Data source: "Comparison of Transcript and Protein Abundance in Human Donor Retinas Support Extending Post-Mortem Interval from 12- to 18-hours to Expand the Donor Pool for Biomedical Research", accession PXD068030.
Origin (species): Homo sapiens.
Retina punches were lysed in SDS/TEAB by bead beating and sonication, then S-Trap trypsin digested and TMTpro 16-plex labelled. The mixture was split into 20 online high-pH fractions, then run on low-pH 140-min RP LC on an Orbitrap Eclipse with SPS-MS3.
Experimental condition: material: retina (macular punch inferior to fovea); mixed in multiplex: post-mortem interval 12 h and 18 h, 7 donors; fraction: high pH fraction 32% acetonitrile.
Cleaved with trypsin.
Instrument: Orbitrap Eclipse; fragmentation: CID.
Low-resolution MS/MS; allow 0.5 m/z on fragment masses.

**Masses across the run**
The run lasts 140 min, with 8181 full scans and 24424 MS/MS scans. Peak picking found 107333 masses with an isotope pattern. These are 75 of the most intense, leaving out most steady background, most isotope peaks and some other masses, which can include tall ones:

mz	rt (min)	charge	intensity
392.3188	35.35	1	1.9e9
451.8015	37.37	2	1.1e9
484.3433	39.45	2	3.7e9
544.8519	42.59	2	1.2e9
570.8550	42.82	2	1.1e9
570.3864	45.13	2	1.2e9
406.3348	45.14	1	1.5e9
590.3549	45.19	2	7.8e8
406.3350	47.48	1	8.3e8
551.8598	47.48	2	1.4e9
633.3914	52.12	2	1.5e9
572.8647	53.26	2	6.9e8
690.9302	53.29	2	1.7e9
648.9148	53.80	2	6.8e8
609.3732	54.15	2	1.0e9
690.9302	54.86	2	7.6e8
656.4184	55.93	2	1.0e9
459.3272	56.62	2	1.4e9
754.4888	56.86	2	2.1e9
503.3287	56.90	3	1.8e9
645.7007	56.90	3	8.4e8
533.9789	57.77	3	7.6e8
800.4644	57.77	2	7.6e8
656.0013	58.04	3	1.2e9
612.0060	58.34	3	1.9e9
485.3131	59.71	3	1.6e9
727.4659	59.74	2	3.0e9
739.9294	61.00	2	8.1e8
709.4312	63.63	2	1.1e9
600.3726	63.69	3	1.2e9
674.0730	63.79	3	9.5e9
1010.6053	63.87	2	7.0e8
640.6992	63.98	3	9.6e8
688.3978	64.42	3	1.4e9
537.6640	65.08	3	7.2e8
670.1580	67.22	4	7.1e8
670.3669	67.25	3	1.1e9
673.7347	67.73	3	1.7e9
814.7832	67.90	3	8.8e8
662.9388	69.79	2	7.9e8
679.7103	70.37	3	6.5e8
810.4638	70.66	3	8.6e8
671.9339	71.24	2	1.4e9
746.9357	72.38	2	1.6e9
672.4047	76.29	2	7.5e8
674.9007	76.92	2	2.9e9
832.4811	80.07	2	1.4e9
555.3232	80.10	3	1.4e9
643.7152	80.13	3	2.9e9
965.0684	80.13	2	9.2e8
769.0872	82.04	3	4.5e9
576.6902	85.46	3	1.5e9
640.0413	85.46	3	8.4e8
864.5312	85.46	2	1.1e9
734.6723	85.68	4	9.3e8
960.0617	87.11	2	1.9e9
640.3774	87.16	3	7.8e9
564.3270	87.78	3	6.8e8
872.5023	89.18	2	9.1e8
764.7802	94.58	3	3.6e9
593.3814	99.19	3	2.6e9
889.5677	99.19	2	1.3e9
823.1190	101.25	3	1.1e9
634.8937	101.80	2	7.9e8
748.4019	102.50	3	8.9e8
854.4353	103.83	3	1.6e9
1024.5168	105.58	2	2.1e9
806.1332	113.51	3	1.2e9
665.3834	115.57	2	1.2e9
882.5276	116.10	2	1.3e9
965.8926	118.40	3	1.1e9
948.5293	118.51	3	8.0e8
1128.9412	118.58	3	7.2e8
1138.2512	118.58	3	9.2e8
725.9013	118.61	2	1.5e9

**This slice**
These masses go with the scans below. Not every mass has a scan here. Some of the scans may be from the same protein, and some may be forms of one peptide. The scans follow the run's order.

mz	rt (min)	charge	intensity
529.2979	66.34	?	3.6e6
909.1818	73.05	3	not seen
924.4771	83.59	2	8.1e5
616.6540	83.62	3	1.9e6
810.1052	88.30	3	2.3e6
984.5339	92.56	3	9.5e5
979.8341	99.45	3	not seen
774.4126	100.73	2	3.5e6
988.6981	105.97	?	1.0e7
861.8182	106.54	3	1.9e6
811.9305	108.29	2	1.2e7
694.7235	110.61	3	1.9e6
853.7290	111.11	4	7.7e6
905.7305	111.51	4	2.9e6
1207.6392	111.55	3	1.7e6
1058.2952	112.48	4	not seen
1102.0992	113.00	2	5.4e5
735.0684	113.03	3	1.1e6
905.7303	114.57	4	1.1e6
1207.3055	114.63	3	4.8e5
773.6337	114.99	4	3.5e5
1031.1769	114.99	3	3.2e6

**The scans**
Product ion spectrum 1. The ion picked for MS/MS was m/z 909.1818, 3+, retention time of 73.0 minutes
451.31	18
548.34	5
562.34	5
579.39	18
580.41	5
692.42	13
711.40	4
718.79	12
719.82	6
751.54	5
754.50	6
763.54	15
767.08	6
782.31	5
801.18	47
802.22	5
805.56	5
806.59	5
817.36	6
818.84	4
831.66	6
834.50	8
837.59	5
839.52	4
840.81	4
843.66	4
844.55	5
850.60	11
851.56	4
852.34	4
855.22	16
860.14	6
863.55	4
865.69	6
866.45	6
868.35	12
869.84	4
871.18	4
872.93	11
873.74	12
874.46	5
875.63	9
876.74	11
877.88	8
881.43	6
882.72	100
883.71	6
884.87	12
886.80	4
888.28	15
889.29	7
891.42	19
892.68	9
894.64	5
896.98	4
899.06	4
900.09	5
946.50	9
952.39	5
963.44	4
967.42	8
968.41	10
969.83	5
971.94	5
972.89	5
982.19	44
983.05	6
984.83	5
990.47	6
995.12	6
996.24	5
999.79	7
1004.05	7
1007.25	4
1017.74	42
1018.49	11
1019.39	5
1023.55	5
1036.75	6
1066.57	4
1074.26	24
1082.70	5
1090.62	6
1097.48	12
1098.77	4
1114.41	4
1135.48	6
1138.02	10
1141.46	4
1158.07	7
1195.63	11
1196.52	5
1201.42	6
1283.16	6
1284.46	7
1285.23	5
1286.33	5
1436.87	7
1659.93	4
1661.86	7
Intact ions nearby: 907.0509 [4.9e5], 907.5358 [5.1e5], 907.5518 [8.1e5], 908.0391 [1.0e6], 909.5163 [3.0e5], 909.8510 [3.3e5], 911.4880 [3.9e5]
Possible identities:
- [TMTpro]-MQQLYQVQLAQQQAALQK[TMTpro] (90%)
Fragment annotation: 451.31 [y(1)], 562.34 [y(2)-17], 579.39 [y(2)], 580.41 [y(2) isotope], 692.42 [y(3)], 718.79 [b(9)^2], 754.50 [b(10)^2], 763.54 [y(4)], 805.56 [b(4)], 834.50 [y(5)], 873.74 [b(12)-18^2], 882.72 [b(12)^2], 946.50 [b(13)^2], 968.41 [b(5)], 982.19 [b(14)^2], 1017.74 [y(15)^2 or b(15)^2], 1074.26 [b(16)^2], 1090.62 [y(7)], 1138.02 [b(17)^2], 1195.63 [b(7)], 1196.52 [b(7) isotope], 1436.87 [b(9)]

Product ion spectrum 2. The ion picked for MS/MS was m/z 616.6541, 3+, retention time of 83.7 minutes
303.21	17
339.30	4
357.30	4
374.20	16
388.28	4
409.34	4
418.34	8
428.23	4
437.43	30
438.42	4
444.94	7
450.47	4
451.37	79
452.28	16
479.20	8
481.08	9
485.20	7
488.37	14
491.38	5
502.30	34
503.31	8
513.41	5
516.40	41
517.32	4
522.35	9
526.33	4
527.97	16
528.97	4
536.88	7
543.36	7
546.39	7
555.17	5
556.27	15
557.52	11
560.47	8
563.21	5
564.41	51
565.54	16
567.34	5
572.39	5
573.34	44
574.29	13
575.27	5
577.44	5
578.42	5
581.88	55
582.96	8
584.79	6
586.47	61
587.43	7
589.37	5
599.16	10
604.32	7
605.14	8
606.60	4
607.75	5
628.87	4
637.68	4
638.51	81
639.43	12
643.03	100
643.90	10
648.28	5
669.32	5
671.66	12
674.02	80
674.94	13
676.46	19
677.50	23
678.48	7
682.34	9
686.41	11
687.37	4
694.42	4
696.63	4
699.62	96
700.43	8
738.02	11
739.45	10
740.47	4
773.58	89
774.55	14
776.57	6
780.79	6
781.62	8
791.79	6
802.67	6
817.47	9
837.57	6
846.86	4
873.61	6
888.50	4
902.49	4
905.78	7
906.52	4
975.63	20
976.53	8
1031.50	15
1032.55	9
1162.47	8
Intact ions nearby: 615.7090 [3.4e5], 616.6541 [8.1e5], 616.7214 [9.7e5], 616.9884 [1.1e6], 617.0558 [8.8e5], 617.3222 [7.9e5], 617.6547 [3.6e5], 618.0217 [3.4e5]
Possible identities:
- [TMTpro]-FMVGYEMLAQAQR (90%)
Fragment annotation: 303.21 [y(2)], 374.20 [y(3)], 409.34 [y(7)^2], 502.30 [y(4)], 503.31 [y(4) isotope], 516.40 [b(6)^2], 556.27 [y(5)-17], 573.34 [y(5)], 574.29 [y(5) isotope], 581.88 [b(7)^2], 638.51 [b(8)^2], 674.02 [b(9)^2], 682.34 [b(3)], 686.41 [y(6)], 687.37 [y(6) isotope], 738.02 [b(10)^2], 739.45 [b(4)], 740.47 [b(4) isotope], 773.58 [b(11)^2], 817.47 [y(7)], 902.49 [b(5)], 1031.50 [b(6)], 1032.55 [b(6) isotope], 1162.47 [b(7)]

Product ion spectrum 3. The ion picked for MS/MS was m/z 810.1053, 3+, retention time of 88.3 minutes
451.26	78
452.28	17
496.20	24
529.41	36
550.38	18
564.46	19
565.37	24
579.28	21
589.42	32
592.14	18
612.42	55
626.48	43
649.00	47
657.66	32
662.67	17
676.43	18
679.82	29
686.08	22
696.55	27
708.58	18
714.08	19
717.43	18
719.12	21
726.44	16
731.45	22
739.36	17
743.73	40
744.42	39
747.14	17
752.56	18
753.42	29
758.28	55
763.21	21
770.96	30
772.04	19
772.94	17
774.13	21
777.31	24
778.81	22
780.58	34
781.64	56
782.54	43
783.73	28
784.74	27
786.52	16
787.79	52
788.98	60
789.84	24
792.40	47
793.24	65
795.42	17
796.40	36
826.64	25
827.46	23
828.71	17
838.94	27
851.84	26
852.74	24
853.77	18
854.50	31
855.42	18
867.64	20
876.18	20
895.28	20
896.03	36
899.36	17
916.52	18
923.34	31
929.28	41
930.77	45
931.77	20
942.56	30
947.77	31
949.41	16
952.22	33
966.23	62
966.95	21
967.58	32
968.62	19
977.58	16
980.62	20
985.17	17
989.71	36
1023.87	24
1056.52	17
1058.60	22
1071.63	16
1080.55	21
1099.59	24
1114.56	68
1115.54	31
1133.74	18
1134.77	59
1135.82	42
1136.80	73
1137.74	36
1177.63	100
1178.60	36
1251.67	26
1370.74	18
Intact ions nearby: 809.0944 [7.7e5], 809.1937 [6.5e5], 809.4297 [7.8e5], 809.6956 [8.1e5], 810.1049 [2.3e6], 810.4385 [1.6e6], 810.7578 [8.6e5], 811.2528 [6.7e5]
Possible identities:
- [TMTpro]-VEYVFGDHPLIQFQYIR (99%)
Fragment annotation: 451.26 [y(3)], 452.28 [y(3) isotope], 579.28 [y(4)], 589.42 [y(9)^2], 626.48 [b(8)^2], 657.66 [y(10)^2], 696.55 [b(3)], 726.44 [y(5)], 731.45 [b(10)^2], 743.73 [y(12)^2], 787.79 [b(11)^2], 795.42 [b(4)], 854.50 [y(6)], 855.42 [y(6) isotope], 942.56 [b(5)], 967.58 [y(7)], 968.62 [y(7) isotope], 989.71 [b(14)^2], 1080.55 [y(8)], 1114.56 [b(7)], 1115.54 [b(7) isotope], 1177.63 [y(9)], 1178.60 [y(9) isotope], 1251.67 [b(8)]

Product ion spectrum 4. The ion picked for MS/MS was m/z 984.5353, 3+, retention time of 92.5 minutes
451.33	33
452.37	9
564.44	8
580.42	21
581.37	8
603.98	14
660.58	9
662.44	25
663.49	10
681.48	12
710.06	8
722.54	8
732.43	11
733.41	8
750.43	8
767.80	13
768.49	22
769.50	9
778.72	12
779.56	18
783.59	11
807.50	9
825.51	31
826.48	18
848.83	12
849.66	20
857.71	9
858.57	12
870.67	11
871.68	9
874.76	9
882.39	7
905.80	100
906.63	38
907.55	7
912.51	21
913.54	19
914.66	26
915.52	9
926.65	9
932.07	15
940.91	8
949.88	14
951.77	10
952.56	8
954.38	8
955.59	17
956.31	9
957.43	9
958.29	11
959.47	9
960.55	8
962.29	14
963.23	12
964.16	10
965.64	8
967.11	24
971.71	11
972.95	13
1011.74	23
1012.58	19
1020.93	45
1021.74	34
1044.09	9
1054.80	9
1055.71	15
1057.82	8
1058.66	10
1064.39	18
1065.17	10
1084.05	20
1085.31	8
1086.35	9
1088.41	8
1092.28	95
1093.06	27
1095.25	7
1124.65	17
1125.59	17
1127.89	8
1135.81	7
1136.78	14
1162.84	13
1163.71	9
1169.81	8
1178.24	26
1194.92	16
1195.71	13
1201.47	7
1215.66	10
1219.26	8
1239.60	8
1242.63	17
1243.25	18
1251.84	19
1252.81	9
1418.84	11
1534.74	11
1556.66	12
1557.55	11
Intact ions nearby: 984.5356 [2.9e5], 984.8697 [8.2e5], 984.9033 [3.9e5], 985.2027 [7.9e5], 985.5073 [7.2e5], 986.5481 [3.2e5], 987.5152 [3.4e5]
Possible identities:
- [TMTpro]-DSIYSLAM[Oxidation]NQLGTIIVSGSTEK[TMTpro] (99%)
Fragment annotation: 451.33 [y(1)], 452.37 [y(1) isotope], 580.42 [y(2)], 581.37 [y(2) isotope], 681.48 [y(3)], 750.43 [y(4)-18], 768.49 [y(4)], 769.50 [y(4) isotope], 807.50 [b(12)^2 or y(5)-18], 825.51 [y(5)], 826.48 [y(5) isotope], 905.80 [b(14)-18^2], 912.51 [y(6)], 914.66 [b(14)^2], 955.59 [a(6)], 965.64 [b(6)-18], 1011.74 [y(7) or b(16)-18^2], 1020.93 [b(16)^2], 1064.39 [b(17)^2], 1085.31 [y(18)^2], 1092.28 [b(18)^2], 1124.65 [y(8)]

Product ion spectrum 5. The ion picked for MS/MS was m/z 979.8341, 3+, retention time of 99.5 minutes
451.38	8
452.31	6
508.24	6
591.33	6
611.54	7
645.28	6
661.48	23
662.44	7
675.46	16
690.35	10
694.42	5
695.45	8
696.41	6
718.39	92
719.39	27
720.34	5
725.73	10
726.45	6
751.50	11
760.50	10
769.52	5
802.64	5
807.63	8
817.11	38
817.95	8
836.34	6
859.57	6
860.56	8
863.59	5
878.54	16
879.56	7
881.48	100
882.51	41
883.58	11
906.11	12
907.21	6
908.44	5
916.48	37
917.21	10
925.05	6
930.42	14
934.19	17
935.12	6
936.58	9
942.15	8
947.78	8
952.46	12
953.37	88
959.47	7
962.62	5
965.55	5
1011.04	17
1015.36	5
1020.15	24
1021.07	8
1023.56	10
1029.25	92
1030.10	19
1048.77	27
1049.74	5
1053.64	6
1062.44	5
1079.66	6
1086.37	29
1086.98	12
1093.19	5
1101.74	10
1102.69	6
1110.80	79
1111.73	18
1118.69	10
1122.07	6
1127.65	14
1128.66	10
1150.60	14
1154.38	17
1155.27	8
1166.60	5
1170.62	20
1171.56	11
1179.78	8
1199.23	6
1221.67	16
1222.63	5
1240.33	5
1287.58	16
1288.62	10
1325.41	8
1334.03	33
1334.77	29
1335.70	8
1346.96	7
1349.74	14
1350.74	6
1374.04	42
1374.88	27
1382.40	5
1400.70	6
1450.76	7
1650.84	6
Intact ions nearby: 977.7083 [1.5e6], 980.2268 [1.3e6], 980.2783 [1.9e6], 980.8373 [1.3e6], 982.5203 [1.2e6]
Possible identities:
- [TMTpro]-FAGNLASGGAAGATSLC[Carbamidomethyl]FVYPLDFAR (99%)
Fragment annotation: 508.24 [y(4)], 675.46 [b(13)^2], 694.42 [b(4)], 718.39 [y(6)], 719.39 [y(6) isotope], 725.73 [b(14)^2], 760.50 [b(15)-18^2], 769.52 [b(15)^2], 807.63 [b(5)], 817.11 [b(16)-18^2], 860.56 [b(6)-18], 878.54 [b(6)], 879.56 [b(6) isotope], 881.48 [y(7)], 882.51 [y(7) isotope], 906.11 [b(17)^2], 930.42 [y(17)^2], 965.55 [b(7)], 1020.15 [b(19)-18^2], 1029.25 [b(19)^2], 1079.66 [b(9)], 1101.74 [b(20)-18^2], 1110.80 [b(20)^2], 1127.65 [y(9)], 1128.66 [y(9) isotope], 1150.60 [b(10)], 1170.62 [y(23)-18^2], 1179.78 [y(23)^2], 1221.67 [b(11)], 1222.63 [b(11) isotope], 1287.58 [y(10)], 1288.62 [y(10) isotope], 1349.74 [b(13)], 1350.74 [b(13) isotope], 1400.70 [y(11)], 1450.76 [b(14)], 1650.84 [b(16)]

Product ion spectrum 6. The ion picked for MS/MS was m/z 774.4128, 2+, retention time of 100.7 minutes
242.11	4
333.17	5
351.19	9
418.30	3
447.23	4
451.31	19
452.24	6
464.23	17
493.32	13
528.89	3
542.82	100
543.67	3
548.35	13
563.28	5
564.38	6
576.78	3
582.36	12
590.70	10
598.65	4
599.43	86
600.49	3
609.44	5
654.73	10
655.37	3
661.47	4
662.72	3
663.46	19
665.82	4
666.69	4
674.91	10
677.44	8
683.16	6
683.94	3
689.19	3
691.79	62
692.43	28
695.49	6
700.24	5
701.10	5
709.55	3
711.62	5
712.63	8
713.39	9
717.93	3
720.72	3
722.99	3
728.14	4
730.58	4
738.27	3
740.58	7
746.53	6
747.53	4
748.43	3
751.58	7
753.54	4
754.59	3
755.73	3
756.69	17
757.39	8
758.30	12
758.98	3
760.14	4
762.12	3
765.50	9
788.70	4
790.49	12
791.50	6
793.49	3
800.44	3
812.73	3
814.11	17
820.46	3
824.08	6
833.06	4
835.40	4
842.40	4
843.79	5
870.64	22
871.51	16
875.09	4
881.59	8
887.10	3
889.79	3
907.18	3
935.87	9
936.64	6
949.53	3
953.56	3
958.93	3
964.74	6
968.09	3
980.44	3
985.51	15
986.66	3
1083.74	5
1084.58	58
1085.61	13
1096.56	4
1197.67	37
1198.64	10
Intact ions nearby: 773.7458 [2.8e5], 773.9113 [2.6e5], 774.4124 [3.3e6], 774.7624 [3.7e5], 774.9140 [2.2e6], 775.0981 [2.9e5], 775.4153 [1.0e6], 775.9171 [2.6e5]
Possible identities:
- [TMTpro]-FFNSANVLQGF (99%)
Fragment annotation: 333.17 [y(3)-18], 351.19 [y(3)], 447.23 [y(4)-17], 464.23 [y(4)], 563.28 [y(5)], 582.36 [b(2)-17], 599.43 [b(2)], 600.49 [b(2) isotope], 677.44 [y(6)], 713.39 [b(3)], 765.50 [precursor-18^2], 800.44 [b(4)], 835.40 [y(8)], 871.51 [b(5)], 949.53 [y(9)], 985.51 [b(6)], 986.66 [b(6) isotope], 1084.58 [b(7)], 1085.61 [b(7) isotope], 1096.56 [y(10)], 1197.67 [b(8)], 1198.64 [b(8) isotope]

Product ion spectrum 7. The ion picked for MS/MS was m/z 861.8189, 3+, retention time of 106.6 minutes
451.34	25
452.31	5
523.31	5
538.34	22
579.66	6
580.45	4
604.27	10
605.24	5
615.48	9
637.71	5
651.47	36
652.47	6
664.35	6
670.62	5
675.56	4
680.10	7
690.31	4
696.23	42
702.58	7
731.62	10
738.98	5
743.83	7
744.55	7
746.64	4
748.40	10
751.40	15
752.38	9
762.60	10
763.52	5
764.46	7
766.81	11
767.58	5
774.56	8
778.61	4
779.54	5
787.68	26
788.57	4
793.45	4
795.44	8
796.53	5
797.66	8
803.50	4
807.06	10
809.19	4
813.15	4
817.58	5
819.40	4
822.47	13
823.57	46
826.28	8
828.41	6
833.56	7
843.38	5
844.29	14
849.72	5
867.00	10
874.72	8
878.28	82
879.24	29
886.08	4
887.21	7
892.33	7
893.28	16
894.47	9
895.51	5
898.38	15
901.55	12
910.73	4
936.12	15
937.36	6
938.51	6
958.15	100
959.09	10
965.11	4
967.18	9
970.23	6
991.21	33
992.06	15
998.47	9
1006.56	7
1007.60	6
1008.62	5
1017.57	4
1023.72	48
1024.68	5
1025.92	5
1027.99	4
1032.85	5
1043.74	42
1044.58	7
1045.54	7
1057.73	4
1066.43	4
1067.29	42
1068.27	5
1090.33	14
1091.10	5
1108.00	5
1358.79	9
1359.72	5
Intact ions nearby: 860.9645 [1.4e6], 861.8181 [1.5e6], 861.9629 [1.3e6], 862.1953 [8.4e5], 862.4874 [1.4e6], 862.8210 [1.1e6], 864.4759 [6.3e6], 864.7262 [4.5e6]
Possible identities:
- [TMTpro]-GIYSSSVYLEEISSIISK[TMTpro] (90%)
Fragment annotation: 451.34 [y(1)], 452.31 [y(1) isotope], 538.34 [y(2)], 651.47 [y(3)], 652.47 [y(3) isotope], 764.46 [y(4)], 766.81 [b(11)^2], 823.57 [b(12)^2], 833.56 [y(5)-18], 867.00 [b(13)^2], 901.55 [b(14)-18^2], 958.15 [b(15)-18^2], 967.18 [b(15)^2], 998.47 [b(7)], 1023.72 [b(16)^2], 1067.29 [b(17)^2]

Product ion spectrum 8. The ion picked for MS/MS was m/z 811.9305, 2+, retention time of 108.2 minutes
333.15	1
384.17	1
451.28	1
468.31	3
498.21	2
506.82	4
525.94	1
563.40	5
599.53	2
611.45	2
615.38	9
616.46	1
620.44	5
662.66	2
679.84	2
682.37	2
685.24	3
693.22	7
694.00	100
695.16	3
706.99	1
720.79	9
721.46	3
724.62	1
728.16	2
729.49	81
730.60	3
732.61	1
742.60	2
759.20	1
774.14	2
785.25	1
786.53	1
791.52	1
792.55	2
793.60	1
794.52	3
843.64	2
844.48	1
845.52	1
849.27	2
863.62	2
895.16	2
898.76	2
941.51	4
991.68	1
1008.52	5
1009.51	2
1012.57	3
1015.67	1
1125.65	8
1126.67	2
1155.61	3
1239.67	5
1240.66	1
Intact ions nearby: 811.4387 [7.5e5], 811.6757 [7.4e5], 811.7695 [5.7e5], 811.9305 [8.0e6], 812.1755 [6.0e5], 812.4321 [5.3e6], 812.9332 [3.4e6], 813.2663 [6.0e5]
Possible identities:
- [TMTpro]-YFPTQALNFAF (99%)
Fragment annotation: 468.31 [b(1)], 615.38 [b(2)], 616.46 [b(2) isotope], 941.51 [b(5)], 1008.52 [y(9)], 1009.51 [y(9) isotope], 1012.57 [b(6)], 1125.65 [b(7)], 1126.67 [b(7) isotope], 1155.61 [y(10)], 1239.67 [b(8)], 1240.66 [b(8) isotope]

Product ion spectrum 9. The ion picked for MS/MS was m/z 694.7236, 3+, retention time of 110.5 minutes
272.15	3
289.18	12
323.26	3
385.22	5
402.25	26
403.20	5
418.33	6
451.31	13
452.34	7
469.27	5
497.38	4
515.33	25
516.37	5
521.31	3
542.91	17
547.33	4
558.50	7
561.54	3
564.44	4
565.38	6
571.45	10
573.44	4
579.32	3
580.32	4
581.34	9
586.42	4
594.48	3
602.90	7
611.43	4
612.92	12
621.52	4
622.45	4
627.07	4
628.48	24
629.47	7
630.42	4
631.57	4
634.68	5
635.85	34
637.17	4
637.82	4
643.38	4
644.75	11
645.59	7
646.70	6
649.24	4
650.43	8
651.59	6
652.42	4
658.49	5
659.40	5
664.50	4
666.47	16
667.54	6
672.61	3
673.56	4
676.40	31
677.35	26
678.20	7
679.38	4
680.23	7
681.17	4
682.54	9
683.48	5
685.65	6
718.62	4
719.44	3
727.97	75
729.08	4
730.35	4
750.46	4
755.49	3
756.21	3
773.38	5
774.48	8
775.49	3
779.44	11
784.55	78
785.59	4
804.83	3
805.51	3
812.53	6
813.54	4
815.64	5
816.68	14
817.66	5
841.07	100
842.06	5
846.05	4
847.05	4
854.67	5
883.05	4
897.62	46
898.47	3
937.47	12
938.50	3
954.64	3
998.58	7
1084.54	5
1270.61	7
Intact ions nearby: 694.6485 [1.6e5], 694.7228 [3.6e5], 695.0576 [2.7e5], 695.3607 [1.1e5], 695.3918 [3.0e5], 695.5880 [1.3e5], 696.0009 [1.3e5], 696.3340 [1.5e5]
Possible identities:
- [TMTpro]-LGPSDYFGEIALLLNR (90%)
Fragment annotation: 272.15 [y(2)-17], 289.18 [y(2)], 385.22 [y(3)-17], 402.25 [y(3)], 403.20 [y(3) isotope], 418.33 [b(1)], 515.33 [y(4)], 516.37 [y(4) isotope], 542.91 [b(7)^2], 571.45 [b(8)^2], 573.44 [y(10)^2], 611.43 [y(5)-17], 628.48 [y(5)], 629.47 [y(5) isotope], 635.85 [b(9)^2], 659.40 [b(4)], 727.97 [b(11)^2], 774.48 [b(5)], 784.55 [b(12)^2], 812.53 [y(7)], 813.54 [y(7) isotope], 841.07 [b(13)^2], 897.62 [b(14)^2], 937.47 [b(6)], 938.50 [b(6) isotope], 998.58 [y(9)], 1084.54 [b(7)], 1270.61 [b(9)]

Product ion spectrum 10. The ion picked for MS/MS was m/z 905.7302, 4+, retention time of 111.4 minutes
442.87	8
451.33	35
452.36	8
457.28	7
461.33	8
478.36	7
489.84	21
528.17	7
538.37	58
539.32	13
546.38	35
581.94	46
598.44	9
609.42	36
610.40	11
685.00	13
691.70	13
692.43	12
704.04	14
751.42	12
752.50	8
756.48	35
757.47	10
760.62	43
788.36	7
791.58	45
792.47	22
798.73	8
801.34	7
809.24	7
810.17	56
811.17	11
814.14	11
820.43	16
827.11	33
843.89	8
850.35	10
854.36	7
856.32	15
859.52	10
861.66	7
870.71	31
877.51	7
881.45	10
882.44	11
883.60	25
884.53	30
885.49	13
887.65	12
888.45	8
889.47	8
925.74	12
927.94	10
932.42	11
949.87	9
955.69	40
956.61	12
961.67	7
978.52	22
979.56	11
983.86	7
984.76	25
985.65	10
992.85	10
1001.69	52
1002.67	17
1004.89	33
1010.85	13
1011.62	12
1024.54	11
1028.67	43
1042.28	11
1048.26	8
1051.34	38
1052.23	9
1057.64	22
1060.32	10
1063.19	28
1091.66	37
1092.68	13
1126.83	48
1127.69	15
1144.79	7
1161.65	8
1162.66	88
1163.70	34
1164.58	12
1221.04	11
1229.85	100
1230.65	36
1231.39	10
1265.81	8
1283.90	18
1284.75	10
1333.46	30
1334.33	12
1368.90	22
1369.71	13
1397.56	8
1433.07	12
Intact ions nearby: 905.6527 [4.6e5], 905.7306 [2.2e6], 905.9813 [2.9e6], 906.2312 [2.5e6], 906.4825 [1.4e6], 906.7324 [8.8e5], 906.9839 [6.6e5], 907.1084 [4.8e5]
Possible identities:
- [TMTpro]-VSMELGGLAPFIVFDSANVDQAVAGAM[Oxidation]ASK[TMTpro] (99%)
Fragment annotation: 442.87 [y(6)^2], 451.33 [y(1)], 452.36 [y(1) isotope], 478.36 [y(7)^2], 538.37 [y(2)], 539.32 [y(2) isotope], 609.42 [y(3)], 610.40 [y(3) isotope], 685.00 [y(11)^2], 751.42 [b(4)], 756.48 [y(4)], 757.47 [y(4) isotope], 791.58 [y(13)^2], 827.11 [y(14)^2], 861.66 [y(15)-18^2], 870.71 [y(15)^2], 884.53 [y(6)], 885.49 [y(6) isotope], 927.94 [y(16)^2], 955.69 [y(7)], 956.61 [y(7) isotope], 978.52 [b(7)], 979.56 [b(7) isotope], 984.76 [b(16)^2], 1001.69 [y(17)^2], 1051.34 [y(18)^2], 1091.66 [b(8)], 1092.68 [b(8) isotope], 1126.83 [b(19)^2], 1144.79 [b(9)-18], 1162.66 [b(9)], 1163.70 [b(9) isotope], 1229.85 [y(21)^2], 1283.90 [b(22)^2], 1333.46 [b(23)^2], 1368.90 [b(24)^2], 1433.07 [b(26)^2]

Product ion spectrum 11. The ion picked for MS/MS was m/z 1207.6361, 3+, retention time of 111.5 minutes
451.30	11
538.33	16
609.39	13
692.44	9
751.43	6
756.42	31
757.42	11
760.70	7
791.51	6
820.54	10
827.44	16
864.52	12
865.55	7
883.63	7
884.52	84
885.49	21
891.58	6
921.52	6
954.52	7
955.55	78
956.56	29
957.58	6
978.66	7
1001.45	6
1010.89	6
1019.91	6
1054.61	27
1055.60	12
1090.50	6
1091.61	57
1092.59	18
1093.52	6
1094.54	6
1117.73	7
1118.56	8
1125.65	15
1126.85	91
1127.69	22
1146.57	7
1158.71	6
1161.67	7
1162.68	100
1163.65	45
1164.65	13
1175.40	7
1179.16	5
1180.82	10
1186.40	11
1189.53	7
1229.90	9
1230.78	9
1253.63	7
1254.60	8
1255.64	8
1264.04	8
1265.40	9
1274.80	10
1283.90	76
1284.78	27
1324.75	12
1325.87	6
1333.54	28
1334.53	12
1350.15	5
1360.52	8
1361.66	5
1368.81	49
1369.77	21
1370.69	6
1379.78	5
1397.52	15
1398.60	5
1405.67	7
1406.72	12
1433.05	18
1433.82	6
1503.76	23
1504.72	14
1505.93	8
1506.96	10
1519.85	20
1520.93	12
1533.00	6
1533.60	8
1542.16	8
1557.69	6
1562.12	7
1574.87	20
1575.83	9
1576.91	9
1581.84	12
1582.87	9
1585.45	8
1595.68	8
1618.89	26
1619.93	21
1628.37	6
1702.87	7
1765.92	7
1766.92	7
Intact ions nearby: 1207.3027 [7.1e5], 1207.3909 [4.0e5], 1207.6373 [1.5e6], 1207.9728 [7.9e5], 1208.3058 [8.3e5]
Possible identities:
- [TMTpro]-VSMELGGLAPFIVFDSANVDQAVAGAM[Oxidation]ASK[TMTpro] with an M+1 precursor (75%)
- [TMTpro]-VSMELGGLAPFIVFDSANVDQ[Deamidated]AVAGAM[Oxidation]ASK[TMTpro] (15%)
- [TMTpro]-VSMELGGLAPFIVFDSAN[Deamidated]VDQAVAGAM[Oxidation]ASK[TMTpro] (10%)
Either deamidation, or the instrument picked a heavier isotope.
Fragment annotation (first sequence): 451.30 [y(1)], 538.33 [y(2)], 609.39 [y(3)], 751.43 [b(4)], 756.42 [y(4)], 757.42 [y(4) isotope], 791.51 [y(13)^2], 827.44 [y(5)], 864.52 [b(5)], 865.55 [b(5) isotope], 884.52 [y(6)], 885.49 [y(6) isotope], 921.52 [b(6)], 955.55 [y(7)], 956.56 [y(7) isotope], 978.66 [b(7)], 1001.45 [y(17)^2], 1054.61 [y(8)], 1055.60 [y(8) isotope], 1091.61 [b(8)], 1092.59 [b(8) isotope], 1117.73 [b(19)-18^2], 1125.65 [y(9)], 1126.85 [b(19)^2], 1162.68 [b(9)], 1163.65 [b(9) isotope], 1229.90 [y(21)^2], 1253.63 [y(10)], 1265.40 [y(22)^2], 1274.80 [b(22)-18^2], 1283.90 [b(22)^2], 1333.54 [b(23)^2], 1350.15 [y(24)^2], 1368.81 [y(11) or b(24)^2], 1397.52 [b(25)^2], 1406.72 [b(11)], 1433.05 [b(26)^2], 1519.85 [b(12)], 1520.93 [b(12) isotope], 1542.16 [b(28)^2], 1581.84 [y(13)], 1582.87 [y(13) isotope], 1585.45 [b(29)^2], 1618.89 [b(13)], 1619.93 [b(13) isotope], 1765.92 [b(14)], 1766.92 [b(14) isotope]

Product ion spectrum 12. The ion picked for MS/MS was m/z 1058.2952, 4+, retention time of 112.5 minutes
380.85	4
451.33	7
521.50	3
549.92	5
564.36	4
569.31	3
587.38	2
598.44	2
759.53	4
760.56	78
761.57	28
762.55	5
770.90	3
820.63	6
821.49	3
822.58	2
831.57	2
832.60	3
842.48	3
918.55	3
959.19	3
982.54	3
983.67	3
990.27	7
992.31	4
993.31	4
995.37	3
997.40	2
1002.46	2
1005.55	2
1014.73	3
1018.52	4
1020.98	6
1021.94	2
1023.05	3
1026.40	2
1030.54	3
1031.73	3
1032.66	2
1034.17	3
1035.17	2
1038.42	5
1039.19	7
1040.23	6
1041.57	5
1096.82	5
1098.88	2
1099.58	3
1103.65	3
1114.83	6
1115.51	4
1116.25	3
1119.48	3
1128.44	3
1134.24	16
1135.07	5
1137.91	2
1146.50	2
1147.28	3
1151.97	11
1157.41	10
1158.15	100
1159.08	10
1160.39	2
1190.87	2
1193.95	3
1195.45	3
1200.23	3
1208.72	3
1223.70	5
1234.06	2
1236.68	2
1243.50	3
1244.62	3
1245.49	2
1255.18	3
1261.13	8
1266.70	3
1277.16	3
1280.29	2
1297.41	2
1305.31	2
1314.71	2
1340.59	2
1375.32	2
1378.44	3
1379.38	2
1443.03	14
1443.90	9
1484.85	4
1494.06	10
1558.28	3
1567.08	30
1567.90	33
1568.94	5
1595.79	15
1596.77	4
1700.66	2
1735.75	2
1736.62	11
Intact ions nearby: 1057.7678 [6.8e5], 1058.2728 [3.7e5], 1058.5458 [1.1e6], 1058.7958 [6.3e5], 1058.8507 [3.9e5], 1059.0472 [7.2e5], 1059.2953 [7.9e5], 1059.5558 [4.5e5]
Possible identities:
- [TMTpro]-NFFEPTLLC[Carbamidomethyl]NVTQDMLC[Carbamidomethyl]THEETFGPLAPVIK[TMTpro] (90%)
Fragment annotation: 451.33 [y(1)], 564.36 [y(2)], 760.56 [y(4)], 761.57 [y(4) isotope], 831.57 [y(5)], 842.48 [b(4)], 1041.57 [y(7)], 1098.88 [y(8)], 1266.70 [b(8)], 1443.03 [b(21)^2], 1567.08 [b(23)^2]

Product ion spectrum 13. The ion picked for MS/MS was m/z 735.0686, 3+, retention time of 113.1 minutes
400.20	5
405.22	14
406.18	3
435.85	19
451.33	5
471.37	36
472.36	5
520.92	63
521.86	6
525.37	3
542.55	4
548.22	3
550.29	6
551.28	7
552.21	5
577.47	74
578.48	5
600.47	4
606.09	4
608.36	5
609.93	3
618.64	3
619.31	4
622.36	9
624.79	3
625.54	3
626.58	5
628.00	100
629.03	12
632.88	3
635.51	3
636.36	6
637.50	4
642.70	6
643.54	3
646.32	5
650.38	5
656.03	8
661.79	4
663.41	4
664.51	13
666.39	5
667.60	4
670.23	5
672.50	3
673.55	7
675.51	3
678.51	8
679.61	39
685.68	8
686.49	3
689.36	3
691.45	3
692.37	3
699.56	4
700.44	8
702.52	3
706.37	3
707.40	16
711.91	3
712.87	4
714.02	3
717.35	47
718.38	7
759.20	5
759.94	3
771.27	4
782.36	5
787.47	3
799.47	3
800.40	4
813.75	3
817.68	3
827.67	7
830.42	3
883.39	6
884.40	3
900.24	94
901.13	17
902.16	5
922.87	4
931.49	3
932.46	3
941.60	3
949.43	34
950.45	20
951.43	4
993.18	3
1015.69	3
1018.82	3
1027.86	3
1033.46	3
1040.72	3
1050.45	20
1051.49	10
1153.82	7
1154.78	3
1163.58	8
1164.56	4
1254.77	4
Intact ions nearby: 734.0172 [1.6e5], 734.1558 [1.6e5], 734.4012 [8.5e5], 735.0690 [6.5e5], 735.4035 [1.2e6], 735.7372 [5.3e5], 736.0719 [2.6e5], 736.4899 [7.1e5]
Possible identities:
- [TMTpro]-QPIGVAAVITPWNFPSAM (90%)
Fragment annotation: 405.22 [y(4)], 406.18 [y(4) isotope], 435.85 [b(6)^2], 471.37 [b(7)^2], 520.92 [b(8)^2], 577.47 [b(9)^2], 628.00 [b(10)^2], 666.39 [y(6)], 700.44 [b(4)], 799.47 [b(5)], 900.24 [b(14)^2], 941.60 [b(7)], 949.43 [y(8)], 950.45 [y(8) isotope], 1040.72 [b(8)], 1050.45 [y(9)], 1051.49 [y(9) isotope], 1153.82 [b(9)], 1154.78 [b(9) isotope], 1163.58 [y(10)], 1164.56 [y(10) isotope], 1254.77 [b(10)]

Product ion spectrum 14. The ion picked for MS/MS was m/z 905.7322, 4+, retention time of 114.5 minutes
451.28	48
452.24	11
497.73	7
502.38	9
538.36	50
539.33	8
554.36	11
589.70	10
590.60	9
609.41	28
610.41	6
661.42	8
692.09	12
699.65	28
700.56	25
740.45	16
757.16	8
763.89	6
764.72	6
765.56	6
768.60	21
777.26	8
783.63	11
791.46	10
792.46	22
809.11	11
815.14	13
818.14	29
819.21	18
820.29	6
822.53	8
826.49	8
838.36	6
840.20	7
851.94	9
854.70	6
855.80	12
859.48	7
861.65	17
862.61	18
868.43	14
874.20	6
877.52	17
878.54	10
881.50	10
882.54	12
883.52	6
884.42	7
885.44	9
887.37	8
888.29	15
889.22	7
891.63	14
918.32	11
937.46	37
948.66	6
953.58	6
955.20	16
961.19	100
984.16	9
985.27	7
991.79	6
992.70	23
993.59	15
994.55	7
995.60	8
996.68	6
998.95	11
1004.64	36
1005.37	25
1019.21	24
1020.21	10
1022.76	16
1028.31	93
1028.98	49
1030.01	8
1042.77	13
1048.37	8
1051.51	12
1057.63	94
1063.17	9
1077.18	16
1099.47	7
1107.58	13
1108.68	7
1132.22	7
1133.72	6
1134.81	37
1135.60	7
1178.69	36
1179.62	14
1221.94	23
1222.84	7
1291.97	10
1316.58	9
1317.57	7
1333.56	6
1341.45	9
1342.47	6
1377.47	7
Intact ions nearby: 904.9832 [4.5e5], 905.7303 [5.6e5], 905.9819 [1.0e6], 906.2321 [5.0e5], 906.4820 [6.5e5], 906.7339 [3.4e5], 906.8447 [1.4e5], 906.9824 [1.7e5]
The same precursor as scan 10, but 3 min later. A modification may sit on another residue here, which would move the fragments between the two sites. The peaks in common include that scan's y(1), y(2) and y(3).
Possible identities:
- [TMTpro]-VSM[Oxidation]ELGGLAPFIVFDSANVDQAVAGAMASK[TMTpro] (99%)
Fragment annotation: 451.28 [y(1)], 452.24 [y(1) isotope], 538.36 [y(2)], 539.33 [y(2) isotope], 609.41 [y(3)], 740.45 [y(4)], 783.63 [y(13)^2], 862.61 [y(15)^2], 868.43 [y(6)], 937.46 [b(6)], 992.70 [b(16)^2], 1019.21 [b(17)-18^2], 1028.31 [b(17)^2], 1107.58 [b(8)], 1108.68 [b(8) isotope], 1134.81 [b(19)^2], 1178.69 [b(9)], 1179.62 [b(9) isotope], 1221.94 [y(21)^2], 1341.45 [b(23)^2]

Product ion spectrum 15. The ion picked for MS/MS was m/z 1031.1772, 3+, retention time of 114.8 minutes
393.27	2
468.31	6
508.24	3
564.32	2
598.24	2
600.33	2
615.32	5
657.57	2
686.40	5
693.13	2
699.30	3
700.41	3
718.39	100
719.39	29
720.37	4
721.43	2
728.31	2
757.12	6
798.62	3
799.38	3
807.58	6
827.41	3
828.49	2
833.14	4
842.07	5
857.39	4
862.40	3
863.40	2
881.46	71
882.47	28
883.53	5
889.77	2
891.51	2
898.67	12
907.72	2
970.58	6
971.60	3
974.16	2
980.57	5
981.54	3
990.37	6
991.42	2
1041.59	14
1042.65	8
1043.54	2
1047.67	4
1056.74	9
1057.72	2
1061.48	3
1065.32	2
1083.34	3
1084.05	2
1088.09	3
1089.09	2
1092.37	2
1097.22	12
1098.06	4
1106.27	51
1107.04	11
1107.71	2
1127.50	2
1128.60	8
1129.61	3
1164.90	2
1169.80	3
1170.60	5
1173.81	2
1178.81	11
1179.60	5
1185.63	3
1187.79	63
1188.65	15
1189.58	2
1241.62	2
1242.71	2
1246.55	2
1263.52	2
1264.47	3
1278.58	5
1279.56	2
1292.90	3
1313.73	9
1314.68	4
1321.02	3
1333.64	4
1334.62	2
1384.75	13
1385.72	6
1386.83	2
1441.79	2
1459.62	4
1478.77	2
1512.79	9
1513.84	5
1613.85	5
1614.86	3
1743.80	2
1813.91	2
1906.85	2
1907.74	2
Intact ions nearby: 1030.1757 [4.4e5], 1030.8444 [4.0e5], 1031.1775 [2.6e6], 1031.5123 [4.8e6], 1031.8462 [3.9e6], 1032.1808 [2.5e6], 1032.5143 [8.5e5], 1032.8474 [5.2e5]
Against scan 5, the neutral mass is about 154.03 Da heavier. Recurring here: scan 5's y(4), y(6) and y(7). Shifted by that mass, divided by the ion's charge: scan 5's b(19)^2 to 1106.27 (b(20)^2 here), b(20)^2 to 1187.79 (b(21)^2 here).
Possible identities:
- [TMTpro]-YFAGNLASGGAAGATSLC[Trioxidation]FVYPLDFAR (90%)
Fragment annotation: 393.27 [y(3)], 468.31 [b(1)], 508.24 [y(4)], 615.32 [b(2)], 686.40 [b(3)], 700.41 [y(6)-18], 718.39 [y(6)], 719.39 [y(6) isotope], 757.12 [b(14)^2], 807.58 [b(15)^2], 842.07 [b(16)-18^2], 857.39 [b(5)], 881.46 [y(7)], 882.47 [y(7) isotope], 898.67 [b(17)-18^2], 907.72 [b(17)^2], 970.58 [b(6)], 971.60 [b(6) isotope], 980.57 [y(8)], 981.54 [y(8) isotope], 1041.59 [b(7)], 1042.65 [b(7) isotope], 1047.67 [b(19)-18^2], 1056.74 [b(19)^2], 1061.48 [y(21)^2], 1097.22 [b(20)-18^2], 1106.27 [b(20)^2], 1128.60 [b(8)], 1129.61 [b(8) isotope], 1178.81 [b(21)-18^2], 1185.63 [b(9)], 1187.79 [b(21)^2], 1242.71 [b(10)], 1278.58 [y(10)], 1279.56 [y(10) isotope], 1292.90 [b(23)^2], 1313.73 [b(11)], 1314.68 [b(11) isotope], 1384.75 [b(12)], 1385.72 [b(12) isotope], 1441.79 [b(13)], 1478.77 [y(12)], 1512.79 [b(14)], 1513.84 [b(14) isotope], 1613.85 [b(15)], 1614.86 [b(15) isotope], 1906.85 [y(18)], 1907.74 [y(18) isotope]

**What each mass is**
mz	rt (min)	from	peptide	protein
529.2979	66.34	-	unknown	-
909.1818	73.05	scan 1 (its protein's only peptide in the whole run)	[TMTpro]-MQQLYQVQLAQQQAALQK[TMTpro]	ACBD3 (rests on one peptide)
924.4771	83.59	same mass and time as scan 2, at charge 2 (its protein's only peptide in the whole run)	[TMTpro]-FMVGYEMLAQAQR	GALT (rests on one peptide)
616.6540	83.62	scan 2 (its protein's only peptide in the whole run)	[TMTpro]-FMVGYEMLAQAQR	GALT (rests on one peptide)
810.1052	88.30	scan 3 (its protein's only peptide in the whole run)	[TMTpro]-VEYVFGDHPLIQFQYIR	PIK3CB (rests on one peptide)
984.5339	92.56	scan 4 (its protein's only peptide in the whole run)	[TMTpro]-DSIYSLAM[Oxidation]NQLGTIIVSGSTEK[TMTpro]	WDR48 (rests on one peptide)
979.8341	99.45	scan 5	[TMTpro]-FAGNLASGGAAGATSLC[Carbamidomethyl]FVYPLDFAR	SLC25A4 (or a close relative)
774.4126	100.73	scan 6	[TMTpro]-FFNSANVLQGF	MADD
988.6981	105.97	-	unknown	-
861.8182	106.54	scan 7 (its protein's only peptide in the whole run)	[TMTpro]-GIYSSSVYLEEISSIISK[TMTpro]	TEFM (rests on one peptide)
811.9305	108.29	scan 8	[TMTpro]-YFPTQALNFAF	SLC25A4 (or a close relative)
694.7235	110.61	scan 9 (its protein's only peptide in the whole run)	[TMTpro]-LGPSDYFGEIALLLNR	PRKAR1B (rests on one peptide)
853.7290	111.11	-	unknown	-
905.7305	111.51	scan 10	[TMTpro]-VSMELGGLAPFIVFDSANVDQAVAGAM[Oxidation]ASK[TMTpro]	ALDH5A1
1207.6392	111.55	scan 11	[TMTpro]-VSMELGGLAPFIVFDSANVDQAVAGAM[Oxidation]ASK[TMTpro] with an M+1 precursor (uncertain)	ALDH5A1
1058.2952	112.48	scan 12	[TMTpro]-NFFEPTLLC[Carbamidomethyl]NVTQDMLC[Carbamidomethyl]THEETFGPLAPVIK[TMTpro]	ALDH5A1
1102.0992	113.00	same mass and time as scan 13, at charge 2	[TMTpro]-QPIGVAAVITPWNFPSAM	ALDH5A1
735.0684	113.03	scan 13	[TMTpro]-QPIGVAAVITPWNFPSAM	ALDH5A1
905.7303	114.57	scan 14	[TMTpro]-VSM[Oxidation]ELGGLAPFIVFDSANVDQAVAGAMASK[TMTpro]	ALDH5A1
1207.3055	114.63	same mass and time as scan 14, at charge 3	[TMTpro]-VSM[Oxidation]ELGGLAPFIVFDSANVDQAVAGAMASK[TMTpro]	ALDH5A1
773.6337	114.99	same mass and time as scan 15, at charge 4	[TMTpro]-YFAGNLASGGAAGATSLC[Trioxidation]FVYPLDFAR	SLC25A4 (or a close relative)
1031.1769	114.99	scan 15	[TMTpro]-YFAGNLASGGAAGATSLC[Trioxidation]FVYPLDFAR	SLC25A4 (or a close relative)

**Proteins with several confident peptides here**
- Scans 5, 8 and 15: 3 peptides of ADP/ATP translocase 1 (SLC25A4, P12235). These scans cover residues 81-91 and 112-138 of its 298 residues. Each could also come from a close relative.
- Scans 10, 11, 12, 13 and 14: 3 peptides of Succinate-semialdehyde dehydrogenase, mitochondrial (ALDH5A1, P51649). These scans cover residues 193-210, 303-332 and 418-448 of its 535 residues.